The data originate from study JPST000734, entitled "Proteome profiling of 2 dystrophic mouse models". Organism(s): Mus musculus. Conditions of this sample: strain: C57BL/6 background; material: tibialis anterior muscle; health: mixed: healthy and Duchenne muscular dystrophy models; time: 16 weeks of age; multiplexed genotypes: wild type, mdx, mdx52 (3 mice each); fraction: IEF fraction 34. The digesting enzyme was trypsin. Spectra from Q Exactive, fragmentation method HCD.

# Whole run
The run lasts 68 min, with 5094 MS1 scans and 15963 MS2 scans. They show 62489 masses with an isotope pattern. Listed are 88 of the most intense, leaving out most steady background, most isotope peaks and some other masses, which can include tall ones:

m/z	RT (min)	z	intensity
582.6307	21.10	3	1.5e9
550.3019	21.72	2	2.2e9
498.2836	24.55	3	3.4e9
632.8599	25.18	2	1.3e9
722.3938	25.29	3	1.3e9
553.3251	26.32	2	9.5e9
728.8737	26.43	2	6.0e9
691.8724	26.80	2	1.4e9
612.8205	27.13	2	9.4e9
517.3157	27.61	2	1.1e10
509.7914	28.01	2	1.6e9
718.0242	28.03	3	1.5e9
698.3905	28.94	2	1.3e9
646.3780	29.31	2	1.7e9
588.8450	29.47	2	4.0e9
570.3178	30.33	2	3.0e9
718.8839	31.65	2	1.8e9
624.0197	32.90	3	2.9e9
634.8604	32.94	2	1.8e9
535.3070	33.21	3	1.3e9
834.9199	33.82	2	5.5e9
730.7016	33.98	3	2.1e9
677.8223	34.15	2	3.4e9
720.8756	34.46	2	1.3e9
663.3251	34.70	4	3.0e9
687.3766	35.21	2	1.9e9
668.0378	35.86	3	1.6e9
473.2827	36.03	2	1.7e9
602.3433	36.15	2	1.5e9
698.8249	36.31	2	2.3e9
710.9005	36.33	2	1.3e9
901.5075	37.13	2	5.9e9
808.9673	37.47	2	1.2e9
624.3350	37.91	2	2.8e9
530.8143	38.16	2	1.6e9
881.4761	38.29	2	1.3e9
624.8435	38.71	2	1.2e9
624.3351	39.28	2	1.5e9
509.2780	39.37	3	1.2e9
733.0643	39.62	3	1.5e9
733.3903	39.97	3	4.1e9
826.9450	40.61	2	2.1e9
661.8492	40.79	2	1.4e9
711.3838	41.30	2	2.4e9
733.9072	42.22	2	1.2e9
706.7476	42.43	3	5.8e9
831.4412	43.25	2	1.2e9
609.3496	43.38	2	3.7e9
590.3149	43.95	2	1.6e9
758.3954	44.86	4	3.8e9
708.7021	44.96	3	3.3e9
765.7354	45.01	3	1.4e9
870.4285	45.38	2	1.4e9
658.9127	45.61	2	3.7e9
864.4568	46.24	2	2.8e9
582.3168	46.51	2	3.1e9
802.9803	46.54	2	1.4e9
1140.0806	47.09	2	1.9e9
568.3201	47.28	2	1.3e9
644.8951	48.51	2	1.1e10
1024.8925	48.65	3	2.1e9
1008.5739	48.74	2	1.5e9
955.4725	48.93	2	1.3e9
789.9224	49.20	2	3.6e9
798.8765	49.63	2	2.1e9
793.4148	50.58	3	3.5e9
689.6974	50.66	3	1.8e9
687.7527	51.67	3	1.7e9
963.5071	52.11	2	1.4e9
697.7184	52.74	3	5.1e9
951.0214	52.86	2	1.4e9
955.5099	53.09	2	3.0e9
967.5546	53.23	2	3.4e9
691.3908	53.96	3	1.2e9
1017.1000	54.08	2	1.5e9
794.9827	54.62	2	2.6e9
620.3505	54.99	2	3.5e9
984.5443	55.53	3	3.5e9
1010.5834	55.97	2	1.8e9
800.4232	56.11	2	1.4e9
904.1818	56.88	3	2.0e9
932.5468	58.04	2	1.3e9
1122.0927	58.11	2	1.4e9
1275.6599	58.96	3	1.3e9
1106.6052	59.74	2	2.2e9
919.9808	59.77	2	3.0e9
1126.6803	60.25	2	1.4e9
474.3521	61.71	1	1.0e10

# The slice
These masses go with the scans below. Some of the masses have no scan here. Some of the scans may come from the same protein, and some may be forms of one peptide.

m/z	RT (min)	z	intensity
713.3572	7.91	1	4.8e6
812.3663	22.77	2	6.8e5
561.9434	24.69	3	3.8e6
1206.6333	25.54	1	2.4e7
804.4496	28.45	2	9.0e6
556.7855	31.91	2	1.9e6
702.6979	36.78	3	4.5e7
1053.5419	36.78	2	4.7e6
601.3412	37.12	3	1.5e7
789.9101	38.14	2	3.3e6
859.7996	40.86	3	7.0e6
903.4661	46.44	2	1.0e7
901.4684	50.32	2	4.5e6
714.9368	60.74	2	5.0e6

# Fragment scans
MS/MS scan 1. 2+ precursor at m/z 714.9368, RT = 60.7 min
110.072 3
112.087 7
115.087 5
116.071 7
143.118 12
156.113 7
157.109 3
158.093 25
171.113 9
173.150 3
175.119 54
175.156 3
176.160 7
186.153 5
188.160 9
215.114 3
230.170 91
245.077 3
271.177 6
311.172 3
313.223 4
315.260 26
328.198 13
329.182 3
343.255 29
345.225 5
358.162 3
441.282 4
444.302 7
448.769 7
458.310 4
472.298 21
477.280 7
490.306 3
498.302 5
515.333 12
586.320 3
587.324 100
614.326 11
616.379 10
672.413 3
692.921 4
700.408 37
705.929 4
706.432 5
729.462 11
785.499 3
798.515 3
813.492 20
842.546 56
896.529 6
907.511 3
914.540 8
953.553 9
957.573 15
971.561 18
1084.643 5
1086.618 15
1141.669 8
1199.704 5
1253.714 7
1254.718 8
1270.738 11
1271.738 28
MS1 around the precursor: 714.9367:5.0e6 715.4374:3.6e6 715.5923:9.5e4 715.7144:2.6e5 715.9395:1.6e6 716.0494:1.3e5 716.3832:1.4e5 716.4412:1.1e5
Proposed sequence: (+229.16)-LEDILTGLGLR
Confidence: secure
Runners-up: none
Protein: Haloacid dehalogenase-like hydrolase domain-containing protein 3 (Hdhd3, Q9CYW4)
Peak assignments:
110.072 3 none
112.087 7 R-NH3 immonium
115.087 5 none
116.071 7 none
143.118 12 int GL-CO
156.113 7 none
157.109 3 y1-H2O
158.093 25 y1-NH3
171.113 9 int GL
173.150 3 none
175.119 54 y1
175.156 3 none
176.160 7 none
186.153 5 none
188.160 9 none
215.114 3 none
230.170 91 cleaved tag
245.077 3 int ED
271.177 6 y2-NH3
311.172 3 none
313.223 4 none
315.260 26 a1
328.198 13 y3-NH3
329.182 3 int TGLG
343.255 29 b1
345.225 5 y3
358.162 3 int EDI
441.282 4 y4-NH3
444.302 7 a2
448.769 7 none
458.310 4 y4
472.298 21 b2
477.280 7 none
490.306 3 none
498.302 5 y5-NH3
515.333 12 y5
586.320 3 none
587.324 100 b3
614.326 11 none
616.379 10 y6
672.413 3 a4
692.921 4 none
700.408 37 b4
705.929 4 parent-H2O²⁺
706.432 5 parent-H2O²⁺+i
729.462 11 y7
785.499 3 a5
798.515 3 none
813.492 20 b5
842.546 56 y8
896.529 6 b6-H2O
907.511 3 none
914.540 8 b6
953.553 9 b7-H2O
957.573 15 y9
971.561 18 b7
1084.643 5 b8
1086.618 15 y10
1141.669 8 b9
1199.704 5 none
1253.714 7 none
1254.718 8 none
1270.738 11 none
1271.738 28 none

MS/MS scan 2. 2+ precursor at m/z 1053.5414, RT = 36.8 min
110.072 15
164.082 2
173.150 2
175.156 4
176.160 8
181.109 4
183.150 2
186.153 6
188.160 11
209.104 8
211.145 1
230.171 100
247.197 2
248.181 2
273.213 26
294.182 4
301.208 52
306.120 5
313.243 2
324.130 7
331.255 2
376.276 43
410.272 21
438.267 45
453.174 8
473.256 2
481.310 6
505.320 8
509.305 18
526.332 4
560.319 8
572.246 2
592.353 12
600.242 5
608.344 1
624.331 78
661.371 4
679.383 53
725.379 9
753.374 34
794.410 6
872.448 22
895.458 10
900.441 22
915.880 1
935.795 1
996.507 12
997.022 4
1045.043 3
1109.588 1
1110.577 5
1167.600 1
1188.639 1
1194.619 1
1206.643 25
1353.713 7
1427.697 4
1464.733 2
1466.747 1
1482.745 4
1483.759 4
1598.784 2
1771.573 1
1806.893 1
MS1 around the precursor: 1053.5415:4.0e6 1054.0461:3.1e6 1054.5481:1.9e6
Proposed sequence: (+229.16)-AHADEFPLTTDSSEK(+229.16)
Confidence: secure
Runners-up: none
Protein: Metalloreductase STEAP4 (Steap4, Q923B6)
Peak assignments:
110.072 15 H immonium
164.082 2 none
173.150 2 none
175.156 4 none
176.160 8 none
181.109 4 int HA-CO
183.150 2 int PL-CO
186.153 6 none
188.160 11 none
209.104 8 int HA
211.145 1 int PL
230.171 100 cleaved tag
247.197 2 none
248.181 2 none
273.213 26 a1
294.182 4 none
301.208 52 b1
306.120 5 none
313.243 2 none
324.130 7 int HAD
331.255 2 none
376.276 43 y1
410.272 21 a2
438.267 45 b2
453.174 8 int HADE
473.256 2 none
481.310 6 a3
505.320 8 y2
509.305 18 b3
526.332 4 none
560.319 8 none
572.246 2 none
592.353 12 y3
600.242 5 none
608.344 1 none
624.331 78 b4
661.371 4 y4-H2O
679.383 53 y4
725.379 9 a5
753.374 34 b5
794.410 6 y5
872.448 22 a6
895.458 10 y6
900.441 22 b6
915.880 1 none
935.795 1 none
996.507 12 y7
997.022 4 none
1045.043 3 none
1109.588 1 y8
1110.577 5 b8
1167.600 1 none
1188.639 1 y9-H2O
1194.619 1 none
1206.643 25 y9
1353.713 7 y10
1427.697 4 b11
1464.733 2 y11-H2O
1466.747 1 none
1482.745 4 y11
1483.759 4 y11+i
1598.784 2 none
1771.573 1 none
1806.893 1 none

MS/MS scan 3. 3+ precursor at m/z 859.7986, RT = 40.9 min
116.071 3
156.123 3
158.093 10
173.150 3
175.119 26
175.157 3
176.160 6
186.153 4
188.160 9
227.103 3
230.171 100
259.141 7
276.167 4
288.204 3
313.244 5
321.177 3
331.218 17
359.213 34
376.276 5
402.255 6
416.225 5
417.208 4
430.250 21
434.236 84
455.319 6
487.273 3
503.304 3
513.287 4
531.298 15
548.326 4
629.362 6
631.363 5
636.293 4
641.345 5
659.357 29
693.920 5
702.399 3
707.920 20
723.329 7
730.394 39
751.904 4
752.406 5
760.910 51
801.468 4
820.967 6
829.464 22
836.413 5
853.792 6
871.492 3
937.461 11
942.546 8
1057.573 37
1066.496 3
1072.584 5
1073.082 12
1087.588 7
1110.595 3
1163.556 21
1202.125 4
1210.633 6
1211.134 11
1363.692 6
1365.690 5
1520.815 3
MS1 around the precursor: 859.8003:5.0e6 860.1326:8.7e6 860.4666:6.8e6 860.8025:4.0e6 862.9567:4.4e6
Proposed sequence: (+229.16)-EATQAVLDK(+229.16)PETLSSDASTR
Confidence: secure
Runners-up: none
Protein: Very long-chain specific acyl-CoA dehydrogenase, mitochondrial (Acadvl, P50544)
Peak assignments:
116.071 3 none
156.123 3 none
158.093 10 y1-NH3
173.150 3 none
175.119 26 y1
175.157 3 none
176.160 6 none
186.153 4 none
188.160 9 none
227.103 3 int PE
230.171 100 cleaved tag
259.141 7 y2-NH3
276.167 4 y2
288.204 3 none
313.244 5 none
321.177 3 none
331.218 17 a1
359.213 34 b1
376.276 5 none
402.255 6 a2
416.225 5 y4-H2O
417.208 4 y4-NH3
430.250 21 b2
434.236 84 y4
455.319 6 int K(+229.16)P
487.273 3 none
503.304 3 a3
513.287 4 b3-H2O
531.298 15 b3
548.326 4 none
629.362 6 none
631.363 5 a4
636.293 4 y6
641.345 5 b4-H2O
659.357 29 b4
693.920 5 none
702.399 3 a5
707.920 20 b9²⁺
723.329 7 y7
730.394 39 b5
751.904 4 y12-H2O²⁺
752.406 5 y12-H2O²⁺+i
760.910 51 y12²⁺
801.468 4 a6
820.967 6 b11²⁺
829.464 22 b6
836.413 5 y8
853.792 6 parent-H2O³⁺
871.492 3 b12²⁺
937.461 11 y9
942.546 8 b7
1057.573 37 b8
1066.496 3 y10
1072.584 5 b16²⁺
1073.082 12 none
1087.588 7 none
1110.595 3 none
1163.556 21 y11
1202.125 4 none
1210.633 6 none
1211.134 11 none
1363.692 6 none
1365.690 5 none
1520.815 3 y12

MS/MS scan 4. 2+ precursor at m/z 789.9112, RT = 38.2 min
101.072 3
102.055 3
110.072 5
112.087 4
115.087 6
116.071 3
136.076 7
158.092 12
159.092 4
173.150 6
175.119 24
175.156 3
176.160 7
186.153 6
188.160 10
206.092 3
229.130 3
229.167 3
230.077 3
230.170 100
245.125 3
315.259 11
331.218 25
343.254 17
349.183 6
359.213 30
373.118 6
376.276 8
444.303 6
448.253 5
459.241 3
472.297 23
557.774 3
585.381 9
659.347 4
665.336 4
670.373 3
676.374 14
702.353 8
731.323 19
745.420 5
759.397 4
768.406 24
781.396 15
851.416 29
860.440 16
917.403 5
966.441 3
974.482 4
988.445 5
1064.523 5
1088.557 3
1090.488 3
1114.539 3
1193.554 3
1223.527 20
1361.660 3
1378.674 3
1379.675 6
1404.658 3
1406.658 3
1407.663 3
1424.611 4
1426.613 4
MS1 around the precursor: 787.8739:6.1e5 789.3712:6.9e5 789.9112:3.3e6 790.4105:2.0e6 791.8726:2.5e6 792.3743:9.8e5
Proposed sequence: (+229.16)-LELC(+57.02)DN(+0.98)RVSSR
Confidence: probable
Runners-up: none
Protein: Cytochrome b-c1 complex subunit 6, mitochondrial (Uqcrh, P99028)
Peak assignments:
101.072 3 none
102.055 3 E immonium
110.072 5 none
112.087 4 R-NH3 immonium
115.087 6 none
116.071 3 none
136.076 7 none
158.092 12 y1-NH3
159.092 4 none
173.150 6 none
175.119 24 y1
175.156 3 none
176.160 7 none
186.153 6 none
188.160 10 none
206.092 3 none
229.130 3 none
229.167 3 none
230.077 3 none
230.170 100 cleaved tag
245.125 3 y2-NH3
315.259 11 a1
331.218 25 none
343.254 17 b1
349.183 6 y3
359.213 30 none
373.118 6 none
376.276 8 none
444.303 6 a2
448.253 5 y4
459.241 3 none
472.297 23 b2
557.774 3 b7-NH3²⁺
585.381 9 b3
659.347 4 none
665.336 4 none
670.373 3 none
676.374 14 none
702.353 8 y6-NH3
731.323 19 none
745.420 5 none
759.397 4 none
768.406 24 none
781.396 15 parent-NH3²⁺
851.416 29 none
860.440 16 b5
917.403 5 none
966.441 3 none
974.482 4 none
988.445 5 none
1064.523 5 none
1088.557 3 none
1090.488 3 y9-NH3
1114.539 3 b7-NH3
1193.554 3 none
1223.527 20 none
1361.660 3 none
1378.674 3 none
1379.675 6 none
1404.658 3 none
1406.658 3 none
1407.663 3 none
1424.611 4 none
1426.613 4 none

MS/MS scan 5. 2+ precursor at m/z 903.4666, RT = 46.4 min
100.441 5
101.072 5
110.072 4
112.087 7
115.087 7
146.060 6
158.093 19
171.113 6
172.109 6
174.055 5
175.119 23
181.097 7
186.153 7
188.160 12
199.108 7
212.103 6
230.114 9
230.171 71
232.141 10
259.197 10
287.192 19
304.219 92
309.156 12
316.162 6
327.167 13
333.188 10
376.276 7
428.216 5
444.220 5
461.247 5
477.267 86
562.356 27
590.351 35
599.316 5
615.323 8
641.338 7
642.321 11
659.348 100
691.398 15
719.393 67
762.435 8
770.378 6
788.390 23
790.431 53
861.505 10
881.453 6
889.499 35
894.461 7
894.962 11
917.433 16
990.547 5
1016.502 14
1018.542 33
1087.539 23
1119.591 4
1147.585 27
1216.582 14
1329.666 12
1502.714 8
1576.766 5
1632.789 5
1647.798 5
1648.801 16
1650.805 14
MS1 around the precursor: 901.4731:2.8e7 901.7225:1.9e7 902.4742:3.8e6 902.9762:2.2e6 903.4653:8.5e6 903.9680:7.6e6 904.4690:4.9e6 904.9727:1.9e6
Proposed sequence: (+229.16)-GW(+3.99)LEAVEEPTQTGR
Confidence: probable
Runners-up: none
Protein: Cullin-associated NEDD8-dissociated protein 2 (Cand2, Q6ZQ73)
Peak assignments:
100.441 5 none
101.072 5 Q immonium
110.072 4 none
112.087 7 R-NH3 immonium
115.087 7 none
146.060 6 none
158.093 19 y1-NH3
171.113 6 int AV
172.109 6 none
174.055 5 none
175.119 23 y1
181.097 7 int PT-H2O
186.153 7 none
188.160 12 none
199.108 7 int PT
212.103 6 int TQ-H2O
230.114 9 int TQ
230.171 71 cleaved tag
232.141 10 y2
259.197 10 a1
287.192 19 b1
304.219 92 none
309.156 12 int PTQ-H2O
316.162 6 y3-NH3
327.167 13 int PTQ
333.188 10 y3
376.276 7 none
428.216 5 int PTQT
444.220 5 y4-NH3
461.247 5 y4
477.267 86 b2
562.356 27 a3
590.351 35 b3
599.316 5 none
615.323 8 none
641.338 7 y6-H2O
642.321 11 y6-NH3
659.348 100 y6
691.398 15 a4
719.393 67 b4
762.435 8 a5
770.378 6 y7-H2O
788.390 23 y7
790.431 53 b5
861.505 10 a6
881.453 6 none
889.499 35 b6
894.461 7 parent-H2O²⁺
894.962 11 parent-H2O²⁺+i
917.433 16 y8
990.547 5 a7
1016.502 14 y9
1018.542 33 b7
1087.539 23 y10
1119.591 4 a8
1147.585 27 b8
1216.582 14 y11
1329.666 12 y12
1502.714 8 y13-NH3
1576.766 5 none
1632.789 5 none
1647.798 5 none
1648.801 16 none
1650.805 14 none

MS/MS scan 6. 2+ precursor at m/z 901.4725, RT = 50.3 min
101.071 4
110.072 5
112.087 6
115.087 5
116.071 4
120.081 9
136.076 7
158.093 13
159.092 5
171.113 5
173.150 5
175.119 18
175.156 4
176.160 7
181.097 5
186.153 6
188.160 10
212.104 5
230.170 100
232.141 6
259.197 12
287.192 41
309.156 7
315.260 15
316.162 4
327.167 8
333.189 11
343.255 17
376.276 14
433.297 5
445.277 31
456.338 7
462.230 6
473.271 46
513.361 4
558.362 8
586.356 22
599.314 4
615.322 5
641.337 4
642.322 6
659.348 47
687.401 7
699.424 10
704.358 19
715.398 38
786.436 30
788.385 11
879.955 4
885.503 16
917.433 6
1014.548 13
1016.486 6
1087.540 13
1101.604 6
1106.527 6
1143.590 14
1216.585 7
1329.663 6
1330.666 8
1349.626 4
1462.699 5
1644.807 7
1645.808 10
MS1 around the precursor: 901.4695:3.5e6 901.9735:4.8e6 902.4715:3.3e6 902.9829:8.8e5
Relative to scan 5, this peptide measures about 3.99 Da lighter. The peaks in common include that scan's y2, y3, y6, y7, y8, y10, y11 and y12. Shifted by that mass: scan 5's b2 to 473.271, b3 to 586.356, b4 to 715.398, b5 to 786.436, b6 to 885.503.
Proposed sequence: (+229.16)-GWLEAVEEPTQTGR
Confidence: secure
Runners-up: none
Protein: Cullin-associated NEDD8-dissociated protein 2 (Cand2, Q6ZQ73)
Peak assignments:
101.071 4 Q immonium
110.072 5 none
112.087 6 R-NH3 immonium
115.087 5 none
116.071 4 none
120.081 9 none
136.076 7 none
158.093 13 y1-NH3
159.092 5 W immonium
171.113 5 int AV
173.150 5 none
175.119 18 y1
175.156 4 none
176.160 7 none
181.097 5 none
186.153 6 none
188.160 10 none
212.104 5 none
230.170 100 cleaved tag
232.141 6 y2
259.197 12 a1
287.192 41 b1
309.156 7 int PTQ-H2O
315.260 15 none
316.162 4 y3-NH3
327.167 8 int PTQ
333.189 11 y3
343.255 17 none
376.276 14 none
433.297 5 none
445.277 31 a2
456.338 7 none
462.230 6 none
473.271 46 b2
513.361 4 none
558.362 8 a3
586.356 22 b3
599.314 4 none
615.322 5 none
641.337 4 y6-H2O
642.322 6 y6-NH3
659.348 47 y6
687.401 7 a4
699.424 10 none
704.358 19 none
715.398 38 b4
786.436 30 b5
788.385 11 y7
879.955 4 none
885.503 16 b6
917.433 6 y8
1014.548 13 b7
1016.486 6 none
1087.540 13 y10
1101.604 6 none
1106.527 6 none
1143.590 14 b8
1216.585 7 y11
1329.663 6 y12
1330.666 8 y12+i
1349.626 4 none
1462.699 5 none
1644.807 7 none
1645.808 10 none

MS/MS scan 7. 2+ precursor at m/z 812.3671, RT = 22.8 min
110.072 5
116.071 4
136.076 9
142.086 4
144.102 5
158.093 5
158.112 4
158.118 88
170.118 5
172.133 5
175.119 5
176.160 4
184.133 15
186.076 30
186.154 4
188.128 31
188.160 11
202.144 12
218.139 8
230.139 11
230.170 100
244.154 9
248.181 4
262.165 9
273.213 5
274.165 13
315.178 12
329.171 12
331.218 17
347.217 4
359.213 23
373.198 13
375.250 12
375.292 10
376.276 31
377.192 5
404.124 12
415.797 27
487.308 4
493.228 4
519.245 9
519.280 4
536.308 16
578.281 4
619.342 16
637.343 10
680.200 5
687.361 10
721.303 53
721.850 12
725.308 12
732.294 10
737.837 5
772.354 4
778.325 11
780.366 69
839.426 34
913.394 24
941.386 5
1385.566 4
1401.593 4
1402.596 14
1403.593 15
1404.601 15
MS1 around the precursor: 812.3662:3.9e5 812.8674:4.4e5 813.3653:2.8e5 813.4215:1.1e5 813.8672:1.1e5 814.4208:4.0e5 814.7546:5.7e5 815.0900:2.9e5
Proposed sequence: (+229.16)-EC(+57.02)SDGYM(+15.99)C(+57.02)K(+229.16)
Confidence: secure
Runners-up: none
Protein: Ubiquitin-like-conjugating enzyme ATG10 (Atg10, Q8R1P4)
Peak assignments:
110.072 5 none
116.071 4 none
136.076 9 Y immonium
142.086 4 none
144.102 5 none
158.093 5 none
158.112 4 none
158.118 88 none
170.118 5 none
172.133 5 none
175.119 5 none
176.160 4 none
184.133 15 none
186.076 30 none
186.154 4 none
188.128 31 none
188.160 11 none
202.144 12 none
218.139 8 none
230.139 11 none
230.170 100 cleaved tag
244.154 9 none
248.181 4 none
262.165 9 none
273.213 5 none
274.165 13 none
315.178 12 none
329.171 12 none
331.218 17 a1
347.217 4 none
359.213 23 b1
373.198 13 none
375.250 12 none
375.292 10 none
376.276 31 y1
377.192 5 none
404.124 12 none
415.797 27 none
487.308 4 none
493.228 4 none
519.245 9 b2
519.280 4 y2-NH3
536.308 16 y2
578.281 4 a3
619.342 16 y3-CH4SO
637.343 10 none
680.200 5 none
687.361 10 none
721.303 53 b4
721.850 12 none
725.308 12 none
732.294 10 none
737.837 5 none
772.354 4 none
778.325 11 b5
780.366 69 parent-CH4SO²⁺
839.426 34 y5-CH4SO
913.394 24 a6
941.386 5 b6
1385.566 4 none
1401.593 4 none
1402.596 14 none
1403.593 15 none
1404.601 15 none

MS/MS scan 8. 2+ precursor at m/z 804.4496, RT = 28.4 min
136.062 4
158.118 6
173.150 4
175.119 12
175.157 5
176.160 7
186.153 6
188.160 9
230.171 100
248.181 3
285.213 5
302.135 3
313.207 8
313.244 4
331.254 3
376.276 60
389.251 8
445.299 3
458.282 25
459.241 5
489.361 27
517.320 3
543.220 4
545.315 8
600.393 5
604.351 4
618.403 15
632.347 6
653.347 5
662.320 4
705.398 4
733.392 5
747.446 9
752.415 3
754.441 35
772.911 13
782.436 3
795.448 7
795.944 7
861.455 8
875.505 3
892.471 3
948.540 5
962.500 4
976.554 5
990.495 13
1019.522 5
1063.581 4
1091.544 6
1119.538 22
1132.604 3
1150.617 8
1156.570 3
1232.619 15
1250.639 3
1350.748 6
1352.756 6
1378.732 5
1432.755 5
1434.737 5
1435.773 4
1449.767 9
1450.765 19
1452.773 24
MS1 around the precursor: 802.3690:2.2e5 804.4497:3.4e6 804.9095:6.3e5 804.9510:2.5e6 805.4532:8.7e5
Proposed sequence: (+229.16)-K(+100.02)SSTQEEIK(+229.16)
Confidence: probable
Runners-up: none
Protein: Cofilin-2 (Cfl2, P45591)
Peak assignments:
136.062 4 none
158.118 6 none
173.150 4 none
175.119 12 none
175.157 5 none
176.160 7 none
186.153 6 none
188.160 9 none
230.171 100 cleaved tag
248.181 3 none
285.213 5 none
302.135 3 none
313.207 8 none
313.244 4 none
331.254 3 none
376.276 60 y1
389.251 8 none
445.299 3 none
458.282 25 b1
459.241 5 none
489.361 27 y2
517.320 3 a2
543.220 4 none
545.315 8 b2
600.393 5 y3-H2O
604.351 4 a3
618.403 15 y3
632.347 6 b3
653.347 5 none
662.320 4 none
705.398 4 a4
733.392 5 b4
747.446 9 y4
752.415 3 none
754.441 35 none
772.911 13 none
782.436 3 none
795.448 7 parent-H2O²⁺
795.944 7 parent-NH3²⁺
861.455 8 b5
875.505 3 y5
892.471 3 none
948.540 5 none
962.500 4 a6
976.554 5 y6
990.495 13 b6
1019.522 5 none
1063.581 4 y7
1091.544 6 a7
1119.538 22 b7
1132.604 3 y8-H2O
1150.617 8 y8
1156.570 3 none
1232.619 15 b8
1250.639 3 none
1350.748 6 none
1352.756 6 none
1378.732 5 none
1432.755 5 none
1434.737 5 none
1435.773 4 none
1449.767 9 none
1450.765 19 none
1452.773 24 none

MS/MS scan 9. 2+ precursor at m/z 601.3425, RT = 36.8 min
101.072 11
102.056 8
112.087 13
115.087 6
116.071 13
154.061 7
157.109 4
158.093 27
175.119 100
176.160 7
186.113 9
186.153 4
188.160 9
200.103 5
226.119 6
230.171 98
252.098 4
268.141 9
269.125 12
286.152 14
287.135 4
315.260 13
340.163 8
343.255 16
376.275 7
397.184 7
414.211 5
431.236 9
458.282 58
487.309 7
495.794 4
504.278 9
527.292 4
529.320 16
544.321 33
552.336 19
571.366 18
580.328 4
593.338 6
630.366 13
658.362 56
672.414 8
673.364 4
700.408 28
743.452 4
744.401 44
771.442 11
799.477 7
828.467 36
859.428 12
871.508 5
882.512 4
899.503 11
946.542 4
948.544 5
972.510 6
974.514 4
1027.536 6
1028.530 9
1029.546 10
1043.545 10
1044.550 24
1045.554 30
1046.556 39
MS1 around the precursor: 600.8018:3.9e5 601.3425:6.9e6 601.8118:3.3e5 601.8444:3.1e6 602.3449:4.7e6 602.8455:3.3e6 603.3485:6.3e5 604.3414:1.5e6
Proposed sequence: (+229.16)-LDAELGAQR
Confidence: secure
Runners-up: none
Protein: Synemin (Synm, Q70IV5)
Peak assignments:
101.072 11 Q immonium
102.056 8 E immonium
112.087 13 R-NH3 immonium
115.087 6 none
116.071 13 none
154.061 7 none
157.109 4 y1-H2O
158.093 27 y1-NH3
175.119 100 y1
176.160 7 none
186.113 9 none
186.153 4 none
188.160 9 none
200.103 5 int AQ
226.119 6 none
230.171 98 cleaved tag
252.098 4 none
268.141 9 none
269.125 12 none
286.152 14 y2-NH3
287.135 4 none
315.260 13 a1
340.163 8 none
343.255 16 b1
376.275 7 none
397.184 7 none
414.211 5 y4-NH3
431.236 9 y4
458.282 58 b2
487.309 7 none
495.794 4 none
504.278 9 none
527.292 4 y5-NH3
529.320 16 b3
544.321 33 y5
552.336 19 none
571.366 18 none
580.328 4 none
593.338 6 none
630.366 13 a4
658.362 56 b4
672.414 8 none
673.364 4 y6
700.408 28 none
743.452 4 a5
744.401 44 y7
771.442 11 b5
799.477 7 none
828.467 36 b6
859.428 12 y8
871.508 5 a7
882.512 4 none
899.503 11 b7
946.542 4 none
948.544 5 none
972.510 6 none
974.514 4 none
1027.536 6 none
1028.530 9 none
1029.546 10 none
1043.545 10 none
1044.550 24 none
1045.554 30 none
1046.556 39 none

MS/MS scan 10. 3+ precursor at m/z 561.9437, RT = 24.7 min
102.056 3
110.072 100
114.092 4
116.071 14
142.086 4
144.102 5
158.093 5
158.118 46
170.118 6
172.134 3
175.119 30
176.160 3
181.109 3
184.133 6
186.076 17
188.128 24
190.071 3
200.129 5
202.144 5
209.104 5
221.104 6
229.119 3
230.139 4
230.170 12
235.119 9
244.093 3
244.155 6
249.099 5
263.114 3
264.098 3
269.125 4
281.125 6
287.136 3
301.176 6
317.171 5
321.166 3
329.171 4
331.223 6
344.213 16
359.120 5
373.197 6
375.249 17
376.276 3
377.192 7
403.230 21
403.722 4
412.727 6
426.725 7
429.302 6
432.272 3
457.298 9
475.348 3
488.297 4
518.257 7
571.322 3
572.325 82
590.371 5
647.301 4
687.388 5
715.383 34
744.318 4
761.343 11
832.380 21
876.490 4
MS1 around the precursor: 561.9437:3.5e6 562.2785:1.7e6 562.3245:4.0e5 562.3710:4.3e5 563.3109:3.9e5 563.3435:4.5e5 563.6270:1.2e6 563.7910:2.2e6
Proposed sequence: (+229.16)-NIDE(+14.02)HANEDVER
Confidence: probable
Runners-up: none
Protein: Ras-related protein Rab-10 (Rab10, P61027)
Peak assignments:
102.056 3 E immonium
110.072 100 H immonium
114.092 4 none
116.071 14 none
142.086 4 none
144.102 5 none
158.093 5 y1-NH3
158.118 46 none
170.118 6 none
172.134 3 none
175.119 30 y1
176.160 3 none
181.109 3 int HA-CO
184.133 6 none
186.076 17 none
188.128 24 none
190.071 3 none
200.129 5 none
202.144 5 none
209.104 5 int HA
221.104 6 none
229.119 3 int ID
230.139 4 none
230.170 12 cleaved tag
235.119 9 none
244.093 3 int NE
244.155 6 none
249.099 5 none
263.114 3 int E(+14.02)H-H2O
264.098 3 none
269.125 4 none
281.125 6 int E(+14.02)H
287.136 3 y2-NH3
301.176 6 none
317.171 5 none
321.166 3 none
329.171 4 none
331.223 6 none
344.213 16 b1
359.120 5 int NED
373.197 6 none
375.249 17 none
376.276 3 none
377.192 7 none
403.230 21 y3
403.722 4 none
412.727 6 none
426.725 7 b5²⁺
429.302 6 a2
432.272 3 none
457.298 9 b2
475.348 3 none
488.297 4 none
518.257 7 y4
571.322 3 none
572.325 82 b3
590.371 5 none
647.301 4 y5
687.388 5 a4
715.383 34 b4
744.318 4 y6-NH3
761.343 11 y6
832.380 21 y7
876.490 4 none

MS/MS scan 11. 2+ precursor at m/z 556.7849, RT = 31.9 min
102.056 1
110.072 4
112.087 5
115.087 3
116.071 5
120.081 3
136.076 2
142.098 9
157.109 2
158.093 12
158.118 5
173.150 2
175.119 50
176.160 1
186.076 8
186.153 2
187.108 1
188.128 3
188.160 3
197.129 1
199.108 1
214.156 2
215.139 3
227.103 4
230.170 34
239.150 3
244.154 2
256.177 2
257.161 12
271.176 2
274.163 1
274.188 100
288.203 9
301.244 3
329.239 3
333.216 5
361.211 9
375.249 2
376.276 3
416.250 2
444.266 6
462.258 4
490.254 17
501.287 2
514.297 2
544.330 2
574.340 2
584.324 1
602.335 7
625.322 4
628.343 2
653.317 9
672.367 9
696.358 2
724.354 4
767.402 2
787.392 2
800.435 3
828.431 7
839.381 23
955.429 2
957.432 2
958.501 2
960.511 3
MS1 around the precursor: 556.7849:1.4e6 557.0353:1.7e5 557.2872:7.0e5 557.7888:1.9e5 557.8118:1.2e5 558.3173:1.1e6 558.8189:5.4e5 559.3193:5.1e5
Proposed sequence: (+229.16)-MEYADVR
Confidence: secure
Runners-up: none
Protein: Geranylgeranyl transferase type-2 subunit alpha (Rabggta, Q9JHK4)
Peak assignments:
102.056 1 E immonium
110.072 4 none
112.087 5 R-NH3 immonium
115.087 3 none
116.071 5 none
120.081 3 none
136.076 2 Y immonium
142.098 9 none
157.109 2 y1-H2O
158.093 12 y1-NH3
158.118 5 none
173.150 2 none
175.119 50 y1
176.160 1 none
186.076 8 none
186.153 2 none
187.108 1 none
188.128 3 none
188.160 3 none
197.129 1 none
199.108 1 none
214.156 2 none
215.139 3 none
227.103 4 none
230.170 34 cleaved tag
239.150 3 none
244.154 2 none
256.177 2 y2-H2O
257.161 12 y2-NH3
271.176 2 none
274.163 1 none
274.188 100 y2
288.203 9 none
301.244 3 none
329.239 3 none
333.216 5 a1
361.211 9 b1
375.249 2 none
376.276 3 none
416.250 2 none
444.266 6 none
462.258 4 a2
490.254 17 b2
501.287 2 none
514.297 2 none
544.330 2 none
574.340 2 none
584.324 1 none
602.335 7 none
625.322 4 a3
628.343 2 none
653.317 9 b3
672.367 9 none
696.358 2 a4
724.354 4 b4
767.402 2 none
787.392 2 none
800.435 3 none
828.431 7 none
839.381 23 b5
955.429 2 none
957.432 2 none
958.501 2 none
960.511 3 none

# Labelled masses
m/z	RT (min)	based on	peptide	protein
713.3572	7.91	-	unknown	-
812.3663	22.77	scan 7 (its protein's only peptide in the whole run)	(+229.16)-EC(+57.02)SDGYM(+15.99)C(+57.02)K(+229.16)	Atg10 (rests on one peptide)
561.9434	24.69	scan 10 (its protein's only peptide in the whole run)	(+229.16)-NIDE(+14.02)HANEDVER	Rab10 (rests on one peptide)
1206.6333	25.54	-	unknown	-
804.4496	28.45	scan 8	(+229.16)-K(+100.02)SSTQEEIK(+229.16)	Cfl2
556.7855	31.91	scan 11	(+229.16)-MEYADVR	Rabggta
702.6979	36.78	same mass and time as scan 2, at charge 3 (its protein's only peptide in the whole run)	(+229.16)-AHADEFPLTTDSSEK(+229.16)	Steap4 (rests on one peptide)
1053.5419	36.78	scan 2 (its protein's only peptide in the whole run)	(+229.16)-AHADEFPLTTDSSEK(+229.16)	Steap4 (rests on one peptide)
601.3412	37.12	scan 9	(+229.16)-LDAELGAQR	Synm
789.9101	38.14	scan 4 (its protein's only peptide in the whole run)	(+229.16)-LELC(+57.02)DN(+0.98)RVSSR	Uqcrh (rests on one peptide)
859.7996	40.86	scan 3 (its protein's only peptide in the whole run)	(+229.16)-EATQAVLDK(+229.16)PETLSSDASTR	Acadvl (rests on one peptide)
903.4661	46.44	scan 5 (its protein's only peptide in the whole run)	(+229.16)-GW(+3.99)LEAVEEPTQTGR	Cand2 (rests on one peptide)
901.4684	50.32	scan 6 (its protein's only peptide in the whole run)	(+229.16)-GWLEAVEEPTQTGR	Cand2 (rests on one peptide)
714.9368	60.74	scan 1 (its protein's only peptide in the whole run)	(+229.16)-LEDILTGLGLR	Hdhd3 (rests on one peptide)